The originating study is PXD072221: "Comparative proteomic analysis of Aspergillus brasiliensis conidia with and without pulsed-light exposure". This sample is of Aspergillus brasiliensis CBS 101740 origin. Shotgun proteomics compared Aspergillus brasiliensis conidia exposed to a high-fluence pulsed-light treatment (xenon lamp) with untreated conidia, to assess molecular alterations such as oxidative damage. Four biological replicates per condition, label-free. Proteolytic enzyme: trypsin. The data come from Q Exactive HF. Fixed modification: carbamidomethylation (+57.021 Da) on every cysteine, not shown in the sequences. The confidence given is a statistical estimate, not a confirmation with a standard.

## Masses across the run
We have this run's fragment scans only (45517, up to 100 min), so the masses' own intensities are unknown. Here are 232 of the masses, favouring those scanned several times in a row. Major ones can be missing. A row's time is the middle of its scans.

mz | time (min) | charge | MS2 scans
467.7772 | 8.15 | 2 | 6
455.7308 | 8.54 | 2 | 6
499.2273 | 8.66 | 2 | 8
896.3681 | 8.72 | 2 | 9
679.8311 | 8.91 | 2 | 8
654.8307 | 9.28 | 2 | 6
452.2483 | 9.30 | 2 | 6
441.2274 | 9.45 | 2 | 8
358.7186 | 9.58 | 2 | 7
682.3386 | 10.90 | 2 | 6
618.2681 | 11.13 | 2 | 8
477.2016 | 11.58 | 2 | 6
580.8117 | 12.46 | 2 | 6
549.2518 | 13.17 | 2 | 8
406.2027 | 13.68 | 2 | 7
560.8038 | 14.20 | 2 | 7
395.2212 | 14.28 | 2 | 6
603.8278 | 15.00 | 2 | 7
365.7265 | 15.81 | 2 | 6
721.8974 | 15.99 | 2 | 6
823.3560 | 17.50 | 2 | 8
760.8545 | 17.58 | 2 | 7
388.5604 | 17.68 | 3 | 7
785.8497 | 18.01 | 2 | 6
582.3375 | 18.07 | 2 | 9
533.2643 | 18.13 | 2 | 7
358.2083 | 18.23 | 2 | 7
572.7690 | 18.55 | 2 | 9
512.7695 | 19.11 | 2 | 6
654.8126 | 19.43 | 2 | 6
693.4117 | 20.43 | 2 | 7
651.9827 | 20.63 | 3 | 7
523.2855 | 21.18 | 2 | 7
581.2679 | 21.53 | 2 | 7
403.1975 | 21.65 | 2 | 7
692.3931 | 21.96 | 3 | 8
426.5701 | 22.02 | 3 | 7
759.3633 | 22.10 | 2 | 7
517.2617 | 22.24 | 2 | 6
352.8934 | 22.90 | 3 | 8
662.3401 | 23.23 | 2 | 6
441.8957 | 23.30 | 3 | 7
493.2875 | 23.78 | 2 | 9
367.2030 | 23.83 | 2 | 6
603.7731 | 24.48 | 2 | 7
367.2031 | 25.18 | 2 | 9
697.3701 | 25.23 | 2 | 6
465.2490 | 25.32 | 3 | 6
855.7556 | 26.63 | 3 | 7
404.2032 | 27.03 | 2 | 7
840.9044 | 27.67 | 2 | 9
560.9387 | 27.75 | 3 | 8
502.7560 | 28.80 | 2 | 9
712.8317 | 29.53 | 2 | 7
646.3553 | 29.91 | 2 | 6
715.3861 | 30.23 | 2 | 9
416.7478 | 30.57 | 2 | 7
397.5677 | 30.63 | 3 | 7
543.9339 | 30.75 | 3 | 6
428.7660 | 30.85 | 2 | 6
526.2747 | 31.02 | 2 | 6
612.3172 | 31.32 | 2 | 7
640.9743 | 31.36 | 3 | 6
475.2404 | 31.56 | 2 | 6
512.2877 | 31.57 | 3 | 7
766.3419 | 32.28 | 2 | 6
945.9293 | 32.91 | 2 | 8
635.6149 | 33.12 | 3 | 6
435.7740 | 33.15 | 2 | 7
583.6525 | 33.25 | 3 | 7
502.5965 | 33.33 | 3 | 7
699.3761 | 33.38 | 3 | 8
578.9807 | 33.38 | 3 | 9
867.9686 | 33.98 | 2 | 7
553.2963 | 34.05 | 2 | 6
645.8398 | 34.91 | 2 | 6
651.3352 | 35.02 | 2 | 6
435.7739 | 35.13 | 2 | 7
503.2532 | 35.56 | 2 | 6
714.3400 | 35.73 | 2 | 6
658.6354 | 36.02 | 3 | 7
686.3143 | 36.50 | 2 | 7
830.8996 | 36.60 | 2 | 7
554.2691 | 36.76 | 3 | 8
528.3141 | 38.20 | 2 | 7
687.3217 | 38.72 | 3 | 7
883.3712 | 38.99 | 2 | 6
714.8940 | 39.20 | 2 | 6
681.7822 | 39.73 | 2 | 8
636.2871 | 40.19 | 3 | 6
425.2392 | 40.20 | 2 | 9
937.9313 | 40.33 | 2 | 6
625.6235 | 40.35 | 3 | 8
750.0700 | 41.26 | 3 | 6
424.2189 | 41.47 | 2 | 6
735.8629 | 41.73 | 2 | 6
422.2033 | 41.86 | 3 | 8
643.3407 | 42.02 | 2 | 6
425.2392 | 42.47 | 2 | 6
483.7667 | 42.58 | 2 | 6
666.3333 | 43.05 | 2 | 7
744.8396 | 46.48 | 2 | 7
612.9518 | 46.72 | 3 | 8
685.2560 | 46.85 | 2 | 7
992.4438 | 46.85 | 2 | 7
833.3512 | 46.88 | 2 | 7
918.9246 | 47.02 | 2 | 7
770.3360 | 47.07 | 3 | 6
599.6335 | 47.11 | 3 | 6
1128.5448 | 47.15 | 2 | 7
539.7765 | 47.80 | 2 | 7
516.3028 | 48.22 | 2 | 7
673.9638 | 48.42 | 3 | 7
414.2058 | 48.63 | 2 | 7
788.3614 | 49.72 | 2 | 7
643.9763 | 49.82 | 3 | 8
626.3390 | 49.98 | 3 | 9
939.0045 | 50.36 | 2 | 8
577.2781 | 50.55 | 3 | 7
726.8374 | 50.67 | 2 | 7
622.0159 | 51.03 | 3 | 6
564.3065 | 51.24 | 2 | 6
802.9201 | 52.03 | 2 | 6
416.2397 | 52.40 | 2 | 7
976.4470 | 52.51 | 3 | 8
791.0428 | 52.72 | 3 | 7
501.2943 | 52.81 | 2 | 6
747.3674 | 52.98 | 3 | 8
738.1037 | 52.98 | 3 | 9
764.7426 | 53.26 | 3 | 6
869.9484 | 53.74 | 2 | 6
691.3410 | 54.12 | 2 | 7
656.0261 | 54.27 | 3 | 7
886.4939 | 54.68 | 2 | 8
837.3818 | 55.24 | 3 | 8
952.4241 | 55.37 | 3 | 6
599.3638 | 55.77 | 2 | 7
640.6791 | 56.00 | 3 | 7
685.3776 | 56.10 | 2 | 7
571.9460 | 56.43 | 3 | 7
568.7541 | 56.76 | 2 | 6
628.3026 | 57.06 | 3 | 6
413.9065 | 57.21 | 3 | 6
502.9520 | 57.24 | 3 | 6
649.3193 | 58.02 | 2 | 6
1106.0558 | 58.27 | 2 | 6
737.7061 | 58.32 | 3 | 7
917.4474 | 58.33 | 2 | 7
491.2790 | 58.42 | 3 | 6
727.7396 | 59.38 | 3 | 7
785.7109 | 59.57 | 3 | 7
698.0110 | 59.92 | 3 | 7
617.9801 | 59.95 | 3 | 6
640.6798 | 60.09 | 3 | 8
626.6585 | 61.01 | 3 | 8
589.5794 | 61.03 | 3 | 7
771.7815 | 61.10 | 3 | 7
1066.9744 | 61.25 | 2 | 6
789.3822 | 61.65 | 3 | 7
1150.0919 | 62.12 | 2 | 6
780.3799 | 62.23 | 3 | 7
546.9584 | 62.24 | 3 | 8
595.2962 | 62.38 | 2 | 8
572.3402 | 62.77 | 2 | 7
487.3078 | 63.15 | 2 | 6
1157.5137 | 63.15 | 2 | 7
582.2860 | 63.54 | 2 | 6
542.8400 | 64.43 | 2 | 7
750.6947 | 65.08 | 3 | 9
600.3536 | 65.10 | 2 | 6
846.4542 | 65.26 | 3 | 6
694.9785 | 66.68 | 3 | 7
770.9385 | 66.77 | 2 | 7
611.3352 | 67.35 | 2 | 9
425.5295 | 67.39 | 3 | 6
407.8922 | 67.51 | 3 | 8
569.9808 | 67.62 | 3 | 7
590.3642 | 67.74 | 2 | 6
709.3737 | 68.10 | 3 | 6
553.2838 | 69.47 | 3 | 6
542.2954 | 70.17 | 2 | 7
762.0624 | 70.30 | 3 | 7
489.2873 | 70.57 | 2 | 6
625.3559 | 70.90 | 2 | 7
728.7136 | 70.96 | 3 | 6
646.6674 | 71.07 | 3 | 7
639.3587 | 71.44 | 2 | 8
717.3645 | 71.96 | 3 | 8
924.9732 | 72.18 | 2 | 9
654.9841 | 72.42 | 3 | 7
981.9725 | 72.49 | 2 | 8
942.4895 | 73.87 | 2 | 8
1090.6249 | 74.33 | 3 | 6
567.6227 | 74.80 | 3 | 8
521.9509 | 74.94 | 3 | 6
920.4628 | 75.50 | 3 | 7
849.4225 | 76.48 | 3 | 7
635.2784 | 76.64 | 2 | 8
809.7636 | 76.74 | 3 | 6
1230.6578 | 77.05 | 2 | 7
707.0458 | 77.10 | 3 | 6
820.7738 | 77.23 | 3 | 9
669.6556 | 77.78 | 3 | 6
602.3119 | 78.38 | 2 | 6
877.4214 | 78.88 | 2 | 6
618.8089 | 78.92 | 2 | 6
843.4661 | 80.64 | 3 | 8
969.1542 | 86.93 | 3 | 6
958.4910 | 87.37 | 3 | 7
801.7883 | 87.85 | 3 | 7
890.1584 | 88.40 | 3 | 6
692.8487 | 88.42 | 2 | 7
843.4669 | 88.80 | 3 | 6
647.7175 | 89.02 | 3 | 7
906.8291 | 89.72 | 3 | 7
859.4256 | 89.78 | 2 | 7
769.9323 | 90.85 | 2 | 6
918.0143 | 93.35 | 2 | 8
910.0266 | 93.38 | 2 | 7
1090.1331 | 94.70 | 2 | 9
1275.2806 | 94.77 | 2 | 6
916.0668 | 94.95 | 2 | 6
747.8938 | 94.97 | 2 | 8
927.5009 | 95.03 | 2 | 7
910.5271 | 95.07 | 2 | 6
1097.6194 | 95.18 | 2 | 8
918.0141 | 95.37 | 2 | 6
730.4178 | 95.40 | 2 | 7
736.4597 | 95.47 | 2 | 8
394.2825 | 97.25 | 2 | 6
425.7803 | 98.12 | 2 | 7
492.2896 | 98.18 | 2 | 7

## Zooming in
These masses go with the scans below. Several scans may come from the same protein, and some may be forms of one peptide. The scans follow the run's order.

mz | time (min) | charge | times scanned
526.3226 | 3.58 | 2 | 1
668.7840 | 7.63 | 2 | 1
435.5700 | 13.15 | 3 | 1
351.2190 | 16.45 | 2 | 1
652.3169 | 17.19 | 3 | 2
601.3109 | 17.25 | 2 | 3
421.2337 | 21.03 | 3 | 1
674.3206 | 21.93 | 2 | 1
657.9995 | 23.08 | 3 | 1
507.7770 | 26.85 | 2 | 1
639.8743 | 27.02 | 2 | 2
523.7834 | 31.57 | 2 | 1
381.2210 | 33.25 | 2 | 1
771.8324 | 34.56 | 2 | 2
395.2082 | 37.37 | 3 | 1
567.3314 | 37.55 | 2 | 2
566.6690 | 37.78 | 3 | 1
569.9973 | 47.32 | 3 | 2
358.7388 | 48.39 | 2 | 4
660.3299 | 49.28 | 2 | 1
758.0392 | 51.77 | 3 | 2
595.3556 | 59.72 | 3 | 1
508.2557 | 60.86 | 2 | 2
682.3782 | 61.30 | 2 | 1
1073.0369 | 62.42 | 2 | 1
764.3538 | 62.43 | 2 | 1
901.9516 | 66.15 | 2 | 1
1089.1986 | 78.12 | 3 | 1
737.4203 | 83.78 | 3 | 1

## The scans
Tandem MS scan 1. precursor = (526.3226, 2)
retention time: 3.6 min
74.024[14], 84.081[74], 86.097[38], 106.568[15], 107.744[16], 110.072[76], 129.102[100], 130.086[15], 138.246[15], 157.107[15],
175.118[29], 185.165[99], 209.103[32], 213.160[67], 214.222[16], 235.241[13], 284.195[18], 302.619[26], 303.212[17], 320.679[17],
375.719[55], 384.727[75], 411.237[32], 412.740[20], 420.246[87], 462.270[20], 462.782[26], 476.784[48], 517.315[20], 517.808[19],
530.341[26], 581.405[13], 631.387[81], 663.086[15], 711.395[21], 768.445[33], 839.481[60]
Peptide call: VLAHTQVRK
Reliability: confident, 99%
Could also be: none close
Protein: Large ribosomal subunit protein uL3 (ASPBRDRAFT_192519, A0A1L9UXM0)
Matched peaks:
| m/z | ion |
|---|---|
| 303.21 | y2 |
| 530.34 | y4 |
| 631.39 | y5 |
| 768.45 | y6 |
| 384.73 | y6++ |
| 839.48 | y7 |
| 420.25 | y7++ |
| 476.78 | y8++ |
| 213.16 | b2 |
| 284.20 | b3 |
| 129.10 | y1-H2O |
| 130.09 | y1-NH3 |
| 375.72 | y6-H2O++ |
| 411.24 | y7-H2O++ |
| 185.17 | a2 |
| 517.32 | prec-H2O++ |
| 517.81 | prec-NH3++ |
| 209.10 | AH internal |
| 84.08 | immonium K-NH3 |
| 86.10 | immonium L/I |
| 110.07 | immonium H |

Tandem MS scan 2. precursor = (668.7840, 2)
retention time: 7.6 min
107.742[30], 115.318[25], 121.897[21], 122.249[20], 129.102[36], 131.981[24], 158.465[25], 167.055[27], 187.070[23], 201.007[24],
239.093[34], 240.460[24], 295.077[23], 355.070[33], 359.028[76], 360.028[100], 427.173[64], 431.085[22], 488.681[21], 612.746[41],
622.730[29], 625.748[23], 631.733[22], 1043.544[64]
Peptide call: no reliable match

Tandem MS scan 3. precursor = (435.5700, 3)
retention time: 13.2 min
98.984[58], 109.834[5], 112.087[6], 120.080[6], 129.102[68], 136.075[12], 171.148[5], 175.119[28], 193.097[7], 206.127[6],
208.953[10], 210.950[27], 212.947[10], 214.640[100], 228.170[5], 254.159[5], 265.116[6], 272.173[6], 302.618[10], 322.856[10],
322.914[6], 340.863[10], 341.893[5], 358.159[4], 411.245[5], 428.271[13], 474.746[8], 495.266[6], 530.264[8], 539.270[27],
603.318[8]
Peptide call: VKEYIEDPRR
Reliability: confident, 99%
Could also be: none close
Protein: dihydrolipoyllysine-residue succinyltransferase (ASPBRDRAFT_114959, A0A1L9V3A7)
Matched peaks:
| m/z | ion |
|---|---|
| 175.12 | y1 |
| 428.27 | y3 |
| 214.64 | y3++ |
| 474.75 | y7++ |
| 539.27 | y8++ |
| 603.32 | y9++ |
| 228.17 | b2 |
| 411.25 | y3-NH3 |
| 206.13 | y3-NH3++ |
| 530.26 | y8-H2O++ |
| 254.16 | PR internal |
| 358.16 | IED internal |
| 112.09 | immonium R-NH3 |
| 136.08 | immonium Y |

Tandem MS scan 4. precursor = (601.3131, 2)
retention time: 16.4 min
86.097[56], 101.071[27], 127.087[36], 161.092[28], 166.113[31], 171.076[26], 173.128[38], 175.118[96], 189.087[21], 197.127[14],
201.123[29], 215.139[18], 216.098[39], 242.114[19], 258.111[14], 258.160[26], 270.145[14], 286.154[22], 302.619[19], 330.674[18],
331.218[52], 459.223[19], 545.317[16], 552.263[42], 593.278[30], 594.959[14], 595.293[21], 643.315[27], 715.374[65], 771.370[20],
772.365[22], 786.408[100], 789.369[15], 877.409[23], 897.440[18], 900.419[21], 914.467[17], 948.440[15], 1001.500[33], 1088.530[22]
Peptide call: LSSQANPSIER
Reliability: confident, 99%
Could also be: none close
Protein: Boletus edulis lectin (ASPBRDRAFT_186446, A0A1L9U7X8)
Matched peaks:
| m/z | ion |
|---|---|
| 175.12 | y1 |
| 715.37 | y6 |
| 786.41 | y7 |
| 914.47 | y8 |
| 1001.50 | y9 |
| 1088.53 | y10 |
| 201.12 | b2 |
| 286.15 | y2-H2O |
| 897.44 | y8-NH3 |
| 270.15 | b3-H2O |
| 173.13 | a2 |
| 216.10 | SQ internal |
| 86.10 | immonium L/I |
| 101.07 | immonium Q |

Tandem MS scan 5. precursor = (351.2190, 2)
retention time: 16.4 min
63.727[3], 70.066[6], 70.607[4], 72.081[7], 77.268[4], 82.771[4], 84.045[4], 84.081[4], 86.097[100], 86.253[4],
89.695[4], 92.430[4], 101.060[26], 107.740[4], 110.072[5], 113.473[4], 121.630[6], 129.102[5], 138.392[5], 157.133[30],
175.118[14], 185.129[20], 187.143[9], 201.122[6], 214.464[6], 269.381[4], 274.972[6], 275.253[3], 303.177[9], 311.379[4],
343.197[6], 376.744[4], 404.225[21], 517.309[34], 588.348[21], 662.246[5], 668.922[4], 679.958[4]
Peptide call: IAITGAR
Reliability: confident, 98%
Could also be: none close
Protein: NAD-dependent epimerase/dehydratase domain-containing protein (ASPBRDRAFT_39549, A0A1L9US23)
Matched peaks:
| m/z | ion |
|---|---|
| 175.12 | y1 |
| 303.18 | y3 |
| 404.23 | y4 |
| 517.31 | y5 |
| 588.35 | y6 |
| 185.13 | b2 |
| 157.13 | a2 |
| 343.20 | AITG internal |
| 86.10 | immonium L/I |

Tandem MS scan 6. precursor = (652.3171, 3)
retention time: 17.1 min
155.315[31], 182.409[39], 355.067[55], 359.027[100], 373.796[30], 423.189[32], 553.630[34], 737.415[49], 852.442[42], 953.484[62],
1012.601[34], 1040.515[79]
Peptide call: VGKGSDEGNASTDFDISKK
Reliability: tentative, 60%
Could also be: none close
Protein: Large ribosomal subunit protein uL3 (ASPBRDRAFT_192519, A0A1L9UXM0), if the peptide is right
Matched peaks:
| m/z | ion |
|---|---|
| 737.42 | y6 |
| 852.44 | y7 |
| 953.48 | y8 |
| 1040.52 | y9 |

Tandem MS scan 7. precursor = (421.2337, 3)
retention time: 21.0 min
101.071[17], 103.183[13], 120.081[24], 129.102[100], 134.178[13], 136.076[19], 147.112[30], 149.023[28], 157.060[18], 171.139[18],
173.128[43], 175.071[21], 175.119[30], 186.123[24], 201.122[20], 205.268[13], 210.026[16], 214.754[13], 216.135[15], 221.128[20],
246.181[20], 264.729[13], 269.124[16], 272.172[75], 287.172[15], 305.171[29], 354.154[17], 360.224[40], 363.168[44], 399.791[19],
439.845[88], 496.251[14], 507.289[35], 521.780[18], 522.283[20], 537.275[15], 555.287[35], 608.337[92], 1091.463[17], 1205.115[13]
Peptide call: SKAPNGVTFNVK
Reliability: confident, 99%
Could also be: none close
Protein: Mitochondrial outer membrane protein porin (ASPBRDRAFT_31085, A0A1L9UIC0)
Matched peaks:
| m/z | ion |
|---|---|
| 147.11 | y1 |
| 246.18 | y2 |
| 360.22 | y3 |
| 507.29 | y4 |
| 608.34 | y5 |
| 216.14 | b2 |
| 287.17 | b3 |
| 555.29 | b6 |
| 129.10 | y1-H2O |
| 537.28 | b6-H2O |
| 269.12 | PNG internal |
| 363.17 | TFN internal |
| 120.08 | immonium F |

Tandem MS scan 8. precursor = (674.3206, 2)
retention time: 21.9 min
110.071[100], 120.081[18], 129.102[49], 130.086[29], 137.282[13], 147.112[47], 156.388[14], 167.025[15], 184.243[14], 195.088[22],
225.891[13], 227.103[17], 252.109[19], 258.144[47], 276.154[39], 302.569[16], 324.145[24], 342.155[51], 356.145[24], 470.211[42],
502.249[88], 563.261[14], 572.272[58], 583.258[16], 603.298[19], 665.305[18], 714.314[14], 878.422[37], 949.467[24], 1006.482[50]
Peptide call: FGHGAFQTPEEK
Reliability: confident, 99%
Could also be: none close
Protein: Large ribosomal subunit protein uL3 (ASPBRDRAFT_192519, A0A1L9UXM0)
Matched peaks:
| m/z | ion |
|---|---|
| 147.11 | y1 |
| 276.15 | y2 |
| 502.25 | y4 |
| 603.30 | y5 |
| 878.42 | y7 |
| 949.47 | y8 |
| 1006.48 | y9 |
| 572.27 | y10++ |
| 342.16 | b3 |
| 470.21 | b5 |
| 129.10 | y1-H2O |
| 130.09 | y1-NH3 |
| 258.14 | y2-H2O |
| 563.26 | y10-H2O++ |
| 324.15 | b3-H2O |
| 665.31 | prec-H2O++ |
| 195.09 | GH internal |
| 227.10 | PE internal |
| 252.11 | GHG internal |
| 356.15 | PEE internal |
| 110.07 | immonium H |
| 120.08 | immonium F |

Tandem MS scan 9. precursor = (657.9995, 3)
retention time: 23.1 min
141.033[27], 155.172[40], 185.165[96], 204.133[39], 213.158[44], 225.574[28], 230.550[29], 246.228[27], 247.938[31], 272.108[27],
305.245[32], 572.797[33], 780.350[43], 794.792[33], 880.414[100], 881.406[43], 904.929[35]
Peptide call: IVSICGGKDHSVAVTEDGK
Reliability: tentative, 60%
Could also be: none close
Protein: RCC1-like domain-containing protein (ASPBRDRAFT_38459, A0A1L9UWJ0), if the peptide is right
Matched peaks:
| m/z | ion |
|---|---|
| 204.13 | y2 |
| 780.35 | y15++ |
| 880.41 | y17++ |
| 213.16 | b2 |
| 904.93 | b18-NH3++ |
| 185.17 | a2 |

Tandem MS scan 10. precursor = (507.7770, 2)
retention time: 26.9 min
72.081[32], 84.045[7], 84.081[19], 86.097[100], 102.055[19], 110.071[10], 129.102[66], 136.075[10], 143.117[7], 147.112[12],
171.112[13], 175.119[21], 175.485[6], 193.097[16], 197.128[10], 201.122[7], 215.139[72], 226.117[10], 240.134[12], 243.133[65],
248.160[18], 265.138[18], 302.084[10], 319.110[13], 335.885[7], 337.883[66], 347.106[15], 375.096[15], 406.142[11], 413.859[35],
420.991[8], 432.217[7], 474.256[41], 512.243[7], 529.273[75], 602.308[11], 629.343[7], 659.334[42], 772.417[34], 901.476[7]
Peptide call: LELGGAPETK
Reliability: confident, 99%
Could also be: none close
Protein: dihydrolipoyllysine-residue succinyltransferase (ASPBRDRAFT_114959, A0A1L9V3A7)
Matched peaks:
| m/z | ion |
|---|---|
| 147.11 | y1 |
| 248.16 | y2 |
| 474.26 | y4 |
| 602.31 | y6 |
| 659.33 | y7 |
| 772.42 | y8 |
| 243.13 | b2 |
| 129.10 | y1-H2O |
| 215.14 | a2 |
| 143.12 | LG-CO internal |
| 171.11 | LG internal |
| 226.12 | GAP internal |
| 84.05 | immonium E-H2O |
| 84.08 | immonium K-NH3 |
| 86.10 | immonium L/I |
| 102.06 | immonium E |

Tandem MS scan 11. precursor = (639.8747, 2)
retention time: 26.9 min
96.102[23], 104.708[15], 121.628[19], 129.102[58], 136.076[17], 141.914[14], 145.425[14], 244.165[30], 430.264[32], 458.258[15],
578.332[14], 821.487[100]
Peptide call: KSEIPGPVLNPK
Reliability: tentative, 60%
Could also be: none close
Protein: RCC1-like domain-containing protein (ASPBRDRAFT_38459, A0A1L9UWJ0), if the peptide is right
Matched peaks:
| m/z | ion |
|---|---|
| 244.17 | y2 |
| 821.49 | y8 |
| 458.26 | b4 |
| 129.10 | y1-H2O |
| 430.26 | a4 |
| 578.33 | PGPVLN internal |

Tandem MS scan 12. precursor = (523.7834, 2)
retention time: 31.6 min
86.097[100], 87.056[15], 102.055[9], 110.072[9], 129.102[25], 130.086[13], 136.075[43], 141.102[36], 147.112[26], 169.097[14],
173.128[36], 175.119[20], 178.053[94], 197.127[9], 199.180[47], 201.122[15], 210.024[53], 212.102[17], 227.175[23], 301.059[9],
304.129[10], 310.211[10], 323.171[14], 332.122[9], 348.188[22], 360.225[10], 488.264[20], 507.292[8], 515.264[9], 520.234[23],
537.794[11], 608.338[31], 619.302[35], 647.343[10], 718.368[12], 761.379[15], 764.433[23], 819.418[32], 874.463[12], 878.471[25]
Relative to scan 7, this peptide measures about 215.13 Da lighter. Recurring here: scan 7's y1, y3, y4 and y5.
Peptide call: APNGVTFNVK
Reliability: confident, 99%
Could also be: none close
Protein: Mitochondrial outer membrane protein porin (ASPBRDRAFT_31085, A0A1L9UIC0)
Matched peaks:
| m/z | ion |
|---|---|
| 147.11 | y1 |
| 360.23 | y3 |
| 507.29 | y4 |
| 608.34 | y5 |
| 764.43 | y7 |
| 878.47 | y8 |
| 488.26 | y9++ |
| 169.10 | b2 |
| 129.10 | y1-H2O |
| 130.09 | y1-NH3 |
| 141.10 | a2 |
| 348.19 | VTF internal |
| 87.06 | immonium N |

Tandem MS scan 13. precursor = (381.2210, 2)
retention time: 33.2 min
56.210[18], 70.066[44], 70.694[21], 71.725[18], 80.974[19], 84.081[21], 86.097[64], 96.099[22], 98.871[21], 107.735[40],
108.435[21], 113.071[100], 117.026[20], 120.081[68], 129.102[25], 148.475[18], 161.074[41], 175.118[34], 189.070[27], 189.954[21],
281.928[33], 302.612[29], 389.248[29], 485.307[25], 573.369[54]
Peptide call: unknown

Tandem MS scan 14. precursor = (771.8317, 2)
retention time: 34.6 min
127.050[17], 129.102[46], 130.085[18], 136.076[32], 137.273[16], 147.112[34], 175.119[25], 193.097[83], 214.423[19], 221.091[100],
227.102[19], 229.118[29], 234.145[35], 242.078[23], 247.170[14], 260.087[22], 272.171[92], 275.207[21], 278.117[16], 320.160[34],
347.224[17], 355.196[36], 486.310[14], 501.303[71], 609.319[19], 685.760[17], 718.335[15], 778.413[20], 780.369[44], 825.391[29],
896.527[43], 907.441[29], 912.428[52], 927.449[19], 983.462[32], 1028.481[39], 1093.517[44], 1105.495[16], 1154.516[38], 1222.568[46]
Peptide call: GSDEGNASTDFDISK
Reliability: confident, 99%
Could also be: none close
Protein: Large ribosomal subunit protein uL3 (ASPBRDRAFT_192519, A0A1L9UXM0)
Matched peaks:
| m/z | ion |
|---|---|
| 147.11 | y1 |
| 234.15 | y2 |
| 347.22 | y3 |
| 609.32 | y5 |
| 825.39 | y7 |
| 912.43 | y8 |
| 983.46 | y9 |
| 1154.52 | y11 |
| 260.09 | b3 |
| 129.10 | y1-H2O |
| 130.09 | y1-NH3 |
| 127.05 | b2-H2O |
| 242.08 | b3-H2O |
Likely interfering peptide: GYVEWENYPEKK (2+), giving b2 221.09, y2 275.21, b3 320.16, y4 501.30, y7 907.44, y8 1093.52, y9 1222.57

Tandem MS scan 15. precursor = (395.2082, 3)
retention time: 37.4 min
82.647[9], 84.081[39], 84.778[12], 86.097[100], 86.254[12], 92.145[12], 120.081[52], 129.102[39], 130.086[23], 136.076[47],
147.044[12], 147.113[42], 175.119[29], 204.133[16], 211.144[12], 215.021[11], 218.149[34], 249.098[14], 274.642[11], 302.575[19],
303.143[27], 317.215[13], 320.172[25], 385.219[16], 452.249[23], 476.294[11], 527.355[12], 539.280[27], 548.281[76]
Peptide call: YRLDPSSFAK
Reliability: confident, 99%
Could also be: none close
Protein: Mitochondrial outer membrane protein porin (ASPBRDRAFT_31085, A0A1L9UIC0)
Matched peaks:
| m/z | ion |
|---|---|
| 147.11 | y1 |
| 218.15 | y2 |
| 452.25 | y4 |
| 539.28 | y5 |
| 320.17 | b2 |
| 548.28 | b4 |
| 274.64 | b4++ |
| 129.10 | y1-H2O |
| 130.09 | y1-NH3 |
| 303.14 | b2-NH3 |
| 385.22 | RLD internal |
| 84.08 | immonium K-NH3 |
| 86.10 | immonium L/I |
| 120.08 | immonium F |
| 136.08 | immonium Y |

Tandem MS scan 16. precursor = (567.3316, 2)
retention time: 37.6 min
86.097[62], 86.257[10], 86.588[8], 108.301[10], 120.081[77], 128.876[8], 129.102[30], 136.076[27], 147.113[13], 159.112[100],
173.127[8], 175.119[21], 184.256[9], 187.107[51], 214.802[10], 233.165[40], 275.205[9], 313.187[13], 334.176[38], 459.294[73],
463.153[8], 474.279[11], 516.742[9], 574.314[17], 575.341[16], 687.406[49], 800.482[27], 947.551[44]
Peptide call: SVFIIDPSKK
Reliability: confident, 99%
Could also be: none close
Protein: Thioredoxin domain-containing protein (ASPBRDRAFT_44112, A0A1L9UHR9)
Matched peaks:
| m/z | ion |
|---|---|
| 147.11 | y1 |
| 275.21 | y2 |
| 459.29 | y4 |
| 574.31 | y5 |
| 687.41 | y6 |
| 800.48 | y7 |
| 947.55 | y8 |
| 474.28 | y8++ |
| 187.11 | b2 |
| 334.18 | b3 |
| 129.10 | y1-H2O |
| 159.11 | a2 |
| 313.19 | PSK internal |
| 86.10 | immonium L/I |
| 120.08 | immonium F |

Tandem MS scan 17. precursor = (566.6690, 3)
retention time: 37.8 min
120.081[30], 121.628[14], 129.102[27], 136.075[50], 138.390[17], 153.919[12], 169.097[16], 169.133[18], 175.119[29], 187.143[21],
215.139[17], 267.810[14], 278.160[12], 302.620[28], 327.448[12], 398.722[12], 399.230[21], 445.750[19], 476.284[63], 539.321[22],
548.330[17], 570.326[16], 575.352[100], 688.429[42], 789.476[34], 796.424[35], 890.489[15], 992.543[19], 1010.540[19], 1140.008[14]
Peptide call: IERPGKDLTIVTLSR
Reliability: confident, 99%
Could also be: none close
Protein: Pyruvate dehydrogenase E1 component subunit beta (ASPBRDRAFT_119327, A0A1L9UUK3)
Matched peaks:
| m/z | ion |
|---|---|
| 175.12 | y1 |
| 476.28 | y4 |
| 575.35 | y5 |
| 688.43 | y6 |
| 789.48 | y7 |
| 399.23 | b3 |
| 796.42 | b7 |
| 398.72 | b7++ |
| 992.54 | b9-H2O |
| 215.14 | a2 |

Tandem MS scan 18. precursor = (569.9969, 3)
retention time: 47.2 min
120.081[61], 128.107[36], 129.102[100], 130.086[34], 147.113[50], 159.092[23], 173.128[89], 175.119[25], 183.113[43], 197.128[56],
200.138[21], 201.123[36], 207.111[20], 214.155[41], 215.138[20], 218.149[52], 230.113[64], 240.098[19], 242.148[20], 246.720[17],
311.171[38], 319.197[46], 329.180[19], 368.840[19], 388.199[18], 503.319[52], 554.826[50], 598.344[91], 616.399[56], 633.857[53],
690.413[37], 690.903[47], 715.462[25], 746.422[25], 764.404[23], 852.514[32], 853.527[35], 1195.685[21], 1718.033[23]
Peptide call: VTQLASGAQHVLALTAK
Reliability: confident, 99%
Could also be: none close
Protein: RCC1-like domain-containing protein (ASPBRDRAFT_38459, A0A1L9UWJ0)
Matched peaks:
| m/z | ion |
|---|---|
| 147.11 | y1 |
| 218.15 | y2 |
| 319.20 | y3 |
| 503.32 | y5 |
| 616.40 | y6 |
| 715.46 | y7 |
| 852.51 | y8 |
| 554.83 | y11++ |
| 1195.69 | y12 |
| 598.34 | y12++ |
| 633.86 | y13++ |
| 690.41 | y14++ |
| 201.12 | b2 |
| 329.18 | b3 |
| 129.10 | y1-H2O |
| 130.09 | y1-NH3 |
| 200.14 | y2-H2O |
| 183.11 | b2-H2O |
| 311.17 | b3-H2O |
| 173.13 | a2 |
| 197.13 | LT-H2O internal |
| 214.16 | QL-CO internal |
| 215.14 | LT internal |
| 230.11 | TQ internal |
| 242.15 | QL internal |

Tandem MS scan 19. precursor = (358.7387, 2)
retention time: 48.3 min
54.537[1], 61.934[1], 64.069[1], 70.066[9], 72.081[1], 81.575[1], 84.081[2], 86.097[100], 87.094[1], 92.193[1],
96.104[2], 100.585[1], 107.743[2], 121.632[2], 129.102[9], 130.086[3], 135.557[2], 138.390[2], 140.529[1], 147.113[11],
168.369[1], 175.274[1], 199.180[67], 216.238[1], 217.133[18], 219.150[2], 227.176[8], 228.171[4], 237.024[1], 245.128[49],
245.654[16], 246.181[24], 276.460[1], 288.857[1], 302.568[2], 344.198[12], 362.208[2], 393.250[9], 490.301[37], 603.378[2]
Peptide call: unassigned

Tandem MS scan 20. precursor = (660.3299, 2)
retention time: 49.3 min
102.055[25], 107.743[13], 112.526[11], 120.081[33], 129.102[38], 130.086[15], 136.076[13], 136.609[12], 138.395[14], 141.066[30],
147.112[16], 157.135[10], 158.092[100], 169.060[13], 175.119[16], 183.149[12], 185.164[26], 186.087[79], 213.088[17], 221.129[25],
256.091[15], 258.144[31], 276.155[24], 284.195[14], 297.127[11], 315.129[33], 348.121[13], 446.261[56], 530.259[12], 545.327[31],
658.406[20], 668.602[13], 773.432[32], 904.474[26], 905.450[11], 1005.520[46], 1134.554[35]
Peptide call: NAETMDLVGIEK
Reliability: confident, 99%
Could also be: none close
Protein: dihydrolipoyllysine-residue succinyltransferase (ASPBRDRAFT_114959, A0A1L9V3A7)
Matched peaks:
| m/z | ion |
|---|---|
| 147.11 | y1 |
| 276.16 | y2 |
| 446.26 | y4 |
| 545.33 | y5 |
| 658.41 | y6 |
| 773.43 | y7 |
| 904.47 | y8 |
| 1005.52 | y9 |
| 1134.55 | y10 |
| 186.09 | b2 |
| 315.13 | b3 |
| 129.10 | y1-H2O |
| 130.09 | y1-NH3 |
| 258.14 | y2-H2O |
| 169.06 | b2-NH3 |
| 158.09 | a2 |
| 348.12 | TMD internal |
| 102.06 | immonium E |

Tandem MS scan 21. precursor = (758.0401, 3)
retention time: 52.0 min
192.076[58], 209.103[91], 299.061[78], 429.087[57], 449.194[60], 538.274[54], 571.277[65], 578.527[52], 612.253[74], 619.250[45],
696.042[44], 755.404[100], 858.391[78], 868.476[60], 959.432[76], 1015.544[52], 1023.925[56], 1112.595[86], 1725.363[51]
Peptide call: not identified

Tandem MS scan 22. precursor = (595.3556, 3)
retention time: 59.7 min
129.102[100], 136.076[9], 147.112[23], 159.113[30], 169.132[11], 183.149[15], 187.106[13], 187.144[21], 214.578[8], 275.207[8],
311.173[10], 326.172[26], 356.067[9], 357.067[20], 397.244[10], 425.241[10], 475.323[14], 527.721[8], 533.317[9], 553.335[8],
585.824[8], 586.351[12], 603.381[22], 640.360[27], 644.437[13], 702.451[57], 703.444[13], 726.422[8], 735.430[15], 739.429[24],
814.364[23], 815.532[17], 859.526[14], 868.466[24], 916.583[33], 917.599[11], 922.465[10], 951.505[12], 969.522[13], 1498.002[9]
Peptide call: SVKPLDVETIVQSLKK
Reliability: confident, 99%
Could also be: none close
Protein: Pyruvate dehydrogenase E1 component subunit beta (ASPBRDRAFT_119327, A0A1L9UUK3)
Matched peaks:
| m/z | ion |
|---|---|
| 147.11 | y1 |
| 275.21 | y2 |
| 475.32 | y4 |
| 603.38 | y5 |
| 702.45 | y6 |
| 815.53 | y7 |
| 916.58 | y8 |
| 735.43 | y13++ |
| 533.32 | y14+++ |
| 187.11 | b2 |
| 640.36 | b6 |
| 739.43 | b7 |
| 868.47 | b8 |
| 969.52 | b9 |
| 129.10 | y1-H2O |
| 586.35 | y5-NH3 |
| 726.42 | y13-H2O++ |
| 951.51 | b9-H2O |
| 159.11 | a2 |
| 326.17 | PLD internal |
| 425.24 | PLDV internal |

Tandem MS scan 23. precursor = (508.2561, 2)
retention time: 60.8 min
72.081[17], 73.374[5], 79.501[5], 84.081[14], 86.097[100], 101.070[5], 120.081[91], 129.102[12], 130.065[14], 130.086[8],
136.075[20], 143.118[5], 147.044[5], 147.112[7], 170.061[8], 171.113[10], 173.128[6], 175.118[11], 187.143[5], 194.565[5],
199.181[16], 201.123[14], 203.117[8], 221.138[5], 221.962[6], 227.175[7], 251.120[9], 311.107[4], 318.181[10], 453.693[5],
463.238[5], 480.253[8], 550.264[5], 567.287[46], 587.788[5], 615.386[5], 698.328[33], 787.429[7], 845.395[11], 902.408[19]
Peptide call: LGFMSAFSR
Reliability: confident, 99%
Could also be: none close
Protein: dihydrolipoyllysine-residue succinyltransferase (ASPBRDRAFT_114959, A0A1L9V3A7)
Matched peaks:
| m/z | ion |
|---|---|
| 175.12 | y1 |
| 480.25 | y4 |
| 567.29 | y5 |
| 698.33 | y6 |
| 845.40 | y7 |
| 902.41 | y8 |
| 171.11 | b2 |
| 318.18 | b3 |
| 550.26 | y5-NH3 |
| 143.12 | a2 |
| 86.10 | immonium L/I |
| 120.08 | immonium F |

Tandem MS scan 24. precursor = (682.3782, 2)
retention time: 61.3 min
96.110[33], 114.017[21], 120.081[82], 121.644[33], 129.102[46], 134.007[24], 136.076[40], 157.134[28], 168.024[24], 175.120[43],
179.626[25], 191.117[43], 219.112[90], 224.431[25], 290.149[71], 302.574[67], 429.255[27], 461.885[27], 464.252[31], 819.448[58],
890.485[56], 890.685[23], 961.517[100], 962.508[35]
Peptide call: FAALAANAFIAQR
Reliability: confident, 99%
Could also be: none close
Protein: Phosphoglucomutase (ASPBRDRAFT_54541, A0A1L9UM74)
Matched peaks:
| m/z | ion |
|---|---|
| 175.12 | y1 |
| 819.45 | y7 |
| 890.49 | y8 |
| 961.52 | y9 |
| 219.11 | b2 |
| 290.15 | b3 |
| 191.12 | a2 |
| 120.08 | immonium F |

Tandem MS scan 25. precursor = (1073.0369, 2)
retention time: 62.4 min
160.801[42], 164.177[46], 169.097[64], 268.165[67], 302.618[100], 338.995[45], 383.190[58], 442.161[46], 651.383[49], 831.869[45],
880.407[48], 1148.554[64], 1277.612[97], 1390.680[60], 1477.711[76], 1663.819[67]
Peptide call: DVPAVNASIEGPNGGDTIVYR isolated at M+1
Reliability: fairly confident, 90%
Could also be: none close
Protein: dihydrolipoyllysine-residue succinyltransferase (ASPBRDRAFT_114959, A0A1L9V3A7)
Matched peaks:
| m/z | ion |
|---|---|
| 651.38 | y5 |
| 1148.55 | y11 |
| 1277.61 | y12 |
| 1390.68 | y13 |
| 1477.71 | y14 |
| 383.19 | b4 |
| 169.10 | PA internal |
| 268.17 | VPA internal |

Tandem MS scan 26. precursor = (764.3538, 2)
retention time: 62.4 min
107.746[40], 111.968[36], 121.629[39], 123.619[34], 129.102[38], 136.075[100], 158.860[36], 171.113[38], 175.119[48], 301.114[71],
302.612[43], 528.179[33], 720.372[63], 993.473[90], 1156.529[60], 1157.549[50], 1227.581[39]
Peptide call: DGQAYSWGFNVQR
Reliability: fairly confident, 90%
Could also be: none close
Protein: RCC1-like domain-containing protein (ASPBRDRAFT_38459, A0A1L9UWJ0)
Matched peaks:
| m/z | ion |
|---|---|
| 175.12 | y1 |
| 720.37 | y6 |
| 993.47 | y8 |
| 1156.53 | y9 |
| 1227.58 | y10 |
| 301.11 | b3 |
| 136.08 | immonium Y |

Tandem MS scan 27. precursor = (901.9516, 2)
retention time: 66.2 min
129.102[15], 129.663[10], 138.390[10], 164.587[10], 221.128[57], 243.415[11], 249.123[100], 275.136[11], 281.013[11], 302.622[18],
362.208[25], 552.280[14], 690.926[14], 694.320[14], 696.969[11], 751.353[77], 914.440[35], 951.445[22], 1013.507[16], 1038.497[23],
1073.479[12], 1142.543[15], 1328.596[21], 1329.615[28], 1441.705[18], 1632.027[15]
Peptide call: TFILGEEVAQYNGAYK
Reliability: fairly confident, 90%
Could also be: none close
Protein: Pyruvate dehydrogenase E1 component subunit beta (ASPBRDRAFT_119327, A0A1L9UUK3)
Matched peaks:
| m/z | ion |
|---|---|
| 552.28 | y5 |
| 914.44 | y8 |
| 1013.51 | y9 |
| 1142.54 | y10 |
| 1328.60 | y12 |
| 1441.71 | y13 |
| 249.12 | b2 |
| 362.21 | b3 |
| 129.10 | y1-H2O |
| 221.13 | a2 |

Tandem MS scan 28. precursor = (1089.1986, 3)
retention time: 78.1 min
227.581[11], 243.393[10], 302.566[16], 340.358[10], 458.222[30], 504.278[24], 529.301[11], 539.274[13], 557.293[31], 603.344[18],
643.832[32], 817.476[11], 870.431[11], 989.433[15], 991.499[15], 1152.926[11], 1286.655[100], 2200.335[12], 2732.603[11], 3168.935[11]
Peptide call: VTGAEVPTPYAVGLENM[Oxidation]SFPQEDTIVSQAAK
Reliability: tentative, 60%
Could also be: none close
Protein: Pyruvate dehydrogenase E1 component subunit beta (ASPBRDRAFT_119327, A0A1L9UUK3), if the peptide is right
Matched peaks:
| m/z | ion |
|---|---|
| 504.28 | y5 |
| 603.34 | y6 |
| 817.48 | y8 |
| 1286.66 | y12 |
| 643.83 | y12++ |
| 458.22 | b5 |
| 557.29 | b6 |
| 539.27 | b6-H2O |
| 529.30 | a6 |

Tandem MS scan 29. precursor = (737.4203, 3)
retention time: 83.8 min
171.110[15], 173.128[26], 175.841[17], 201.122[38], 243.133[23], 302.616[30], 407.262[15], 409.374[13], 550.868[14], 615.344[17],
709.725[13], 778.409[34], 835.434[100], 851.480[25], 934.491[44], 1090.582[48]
Peptide call: TVIETPPLVAVGVVGYIETPR
Reliability: fairly confident, 90%
Could also be: none close
Protein: Large ribosomal subunit protein uL3 (ASPBRDRAFT_192519, A0A1L9UXM0)
Matched peaks:
| m/z | ion |
|---|---|
| 615.34 | y5 |
| 778.41 | y6 |
| 835.43 | y7 |
| 934.49 | y8 |
| 1090.58 | y10 |
| 201.12 | b2 |
| 851.48 | b8 |
| 173.13 | a2 |
| 171.11 | VA internal |
| 243.13 | IE internal |
| 407.26 | PPLV internal |

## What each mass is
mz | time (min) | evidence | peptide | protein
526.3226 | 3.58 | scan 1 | VLAHTQVRK | Large ribosomal subunit protein uL3 (A0A1L9UXM0)
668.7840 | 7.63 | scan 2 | no label | -
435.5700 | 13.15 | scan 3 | VKEYIEDPRR | dihydrolipoyllysine-residue succinyltransferase (A0A1L9V3A7)
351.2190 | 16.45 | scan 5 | IAITGAR | NAD-dependent epimerase/dehydratase domain-containing protein (A0A1L9US23)
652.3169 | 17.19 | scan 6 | VGKGSDEGNASTDFDISKK (uncertain) | Large ribosomal subunit protein uL3 (A0A1L9UXM0), if the peptide is right
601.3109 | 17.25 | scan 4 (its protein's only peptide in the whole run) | LSSQANPSIER | Boletus edulis lectin (A0A1L9U7X8) (rests on one peptide)
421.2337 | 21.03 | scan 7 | SKAPNGVTFNVK | Mitochondrial outer membrane protein porin (A0A1L9UIC0)
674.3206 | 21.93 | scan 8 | FGHGAFQTPEEK | Large ribosomal subunit protein uL3 (A0A1L9UXM0)
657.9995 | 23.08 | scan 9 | IVSICGGKDHSVAVTEDGK (uncertain) | RCC1-like domain-containing protein (A0A1L9UWJ0), if the peptide is right
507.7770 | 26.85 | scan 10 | LELGGAPETK | dihydrolipoyllysine-residue succinyltransferase (A0A1L9V3A7)
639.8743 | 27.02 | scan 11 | KSEIPGPVLNPK (uncertain) | RCC1-like domain-containing protein (A0A1L9UWJ0), if the peptide is right
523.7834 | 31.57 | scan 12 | APNGVTFNVK | Mitochondrial outer membrane protein porin (A0A1L9UIC0)
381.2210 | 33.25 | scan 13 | no label | -
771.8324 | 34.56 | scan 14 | GSDEGNASTDFDISK | Large ribosomal subunit protein uL3 (A0A1L9UXM0)
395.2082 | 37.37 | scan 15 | YRLDPSSFAK | Mitochondrial outer membrane protein porin (A0A1L9UIC0)
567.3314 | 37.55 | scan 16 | SVFIIDPSKK | Thioredoxin domain-containing protein (A0A1L9UHR9)
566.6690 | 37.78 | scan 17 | IERPGKDLTIVTLSR | Pyruvate dehydrogenase E1 component subunit beta (A0A1L9UUK3)
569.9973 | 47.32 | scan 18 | VTQLASGAQHVLALTAK | RCC1-like domain-containing protein (A0A1L9UWJ0)
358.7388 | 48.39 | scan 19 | no label | -
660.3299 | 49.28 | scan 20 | NAETMDLVGIEK | dihydrolipoyllysine-residue succinyltransferase (A0A1L9V3A7)
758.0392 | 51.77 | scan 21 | no label | -
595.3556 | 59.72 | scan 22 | SVKPLDVETIVQSLKK | Pyruvate dehydrogenase E1 component subunit beta (A0A1L9UUK3)
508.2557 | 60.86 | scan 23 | LGFMSAFSR | dihydrolipoyllysine-residue succinyltransferase (A0A1L9V3A7)
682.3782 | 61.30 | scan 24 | FAALAANAFIAQR | Phosphoglucomutase (A0A1L9UM74)
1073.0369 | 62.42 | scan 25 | DVPAVNASIEGPNGGDTIVYR isolated at M+1 | dihydrolipoyllysine-residue succinyltransferase (A0A1L9V3A7)
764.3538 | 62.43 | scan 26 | DGQAYSWGFNVQR | RCC1-like domain-containing protein (A0A1L9UWJ0)
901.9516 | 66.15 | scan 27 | TFILGEEVAQYNGAYK | Pyruvate dehydrogenase E1 component subunit beta (A0A1L9UUK3)
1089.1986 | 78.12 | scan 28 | VTGAEVPTPYAVGLENM[Oxidation]SFPQEDTIVSQAAK (uncertain) | Pyruvate dehydrogenase E1 component subunit beta (A0A1L9UUK3), if the peptide is right
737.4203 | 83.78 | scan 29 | TVIETPPLVAVGVVGYIETPR | Large ribosomal subunit protein uL3 (A0A1L9UXM0)

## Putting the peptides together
- Scans 1, 8, 14 and 29: 4 peptides of Large ribosomal subunit protein uL3 (ASPBRDRAFT_192519, A0A1L9UXM0). These scans cover residues 102-122, 186-194, 314-328 and 391-402 of its 417 residues. Scan 6 may belong here too.
- Scans 3, 10, 20, 23 and 25: 5 peptides of dihydrolipoyllysine-residue succinyltransferase (ASPBRDRAFT_114959, A0A1L9V3A7). These scans cover residues 154-163, 290-298, 306-326, 348-359 and 453-462 of its 466 residues.
- Scans 7, 12 and 15: 3 peptides of Mitochondrial outer membrane protein porin (ASPBRDRAFT_31085, A0A1L9UIC0). These scans cover residues 34-45 and 292-301 of its 350 residues.
- Scans 17, 22 and 27: 3 peptides of Pyruvate dehydrogenase E1 component subunit beta (ASPBRDRAFT_119327, A0A1L9UUK3). These scans cover residues 71-86, 248-262 and 289-304 of its 377 residues. Scan 28 may belong here too.
- Scans 18 and 26: 2 peptides of RCC1-like domain-containing protein (ASPBRDRAFT_38459, A0A1L9UWJ0). These scans cover residues 267-283 and 463-475 of its 526 residues. Scans 9 and 11 may belong here too.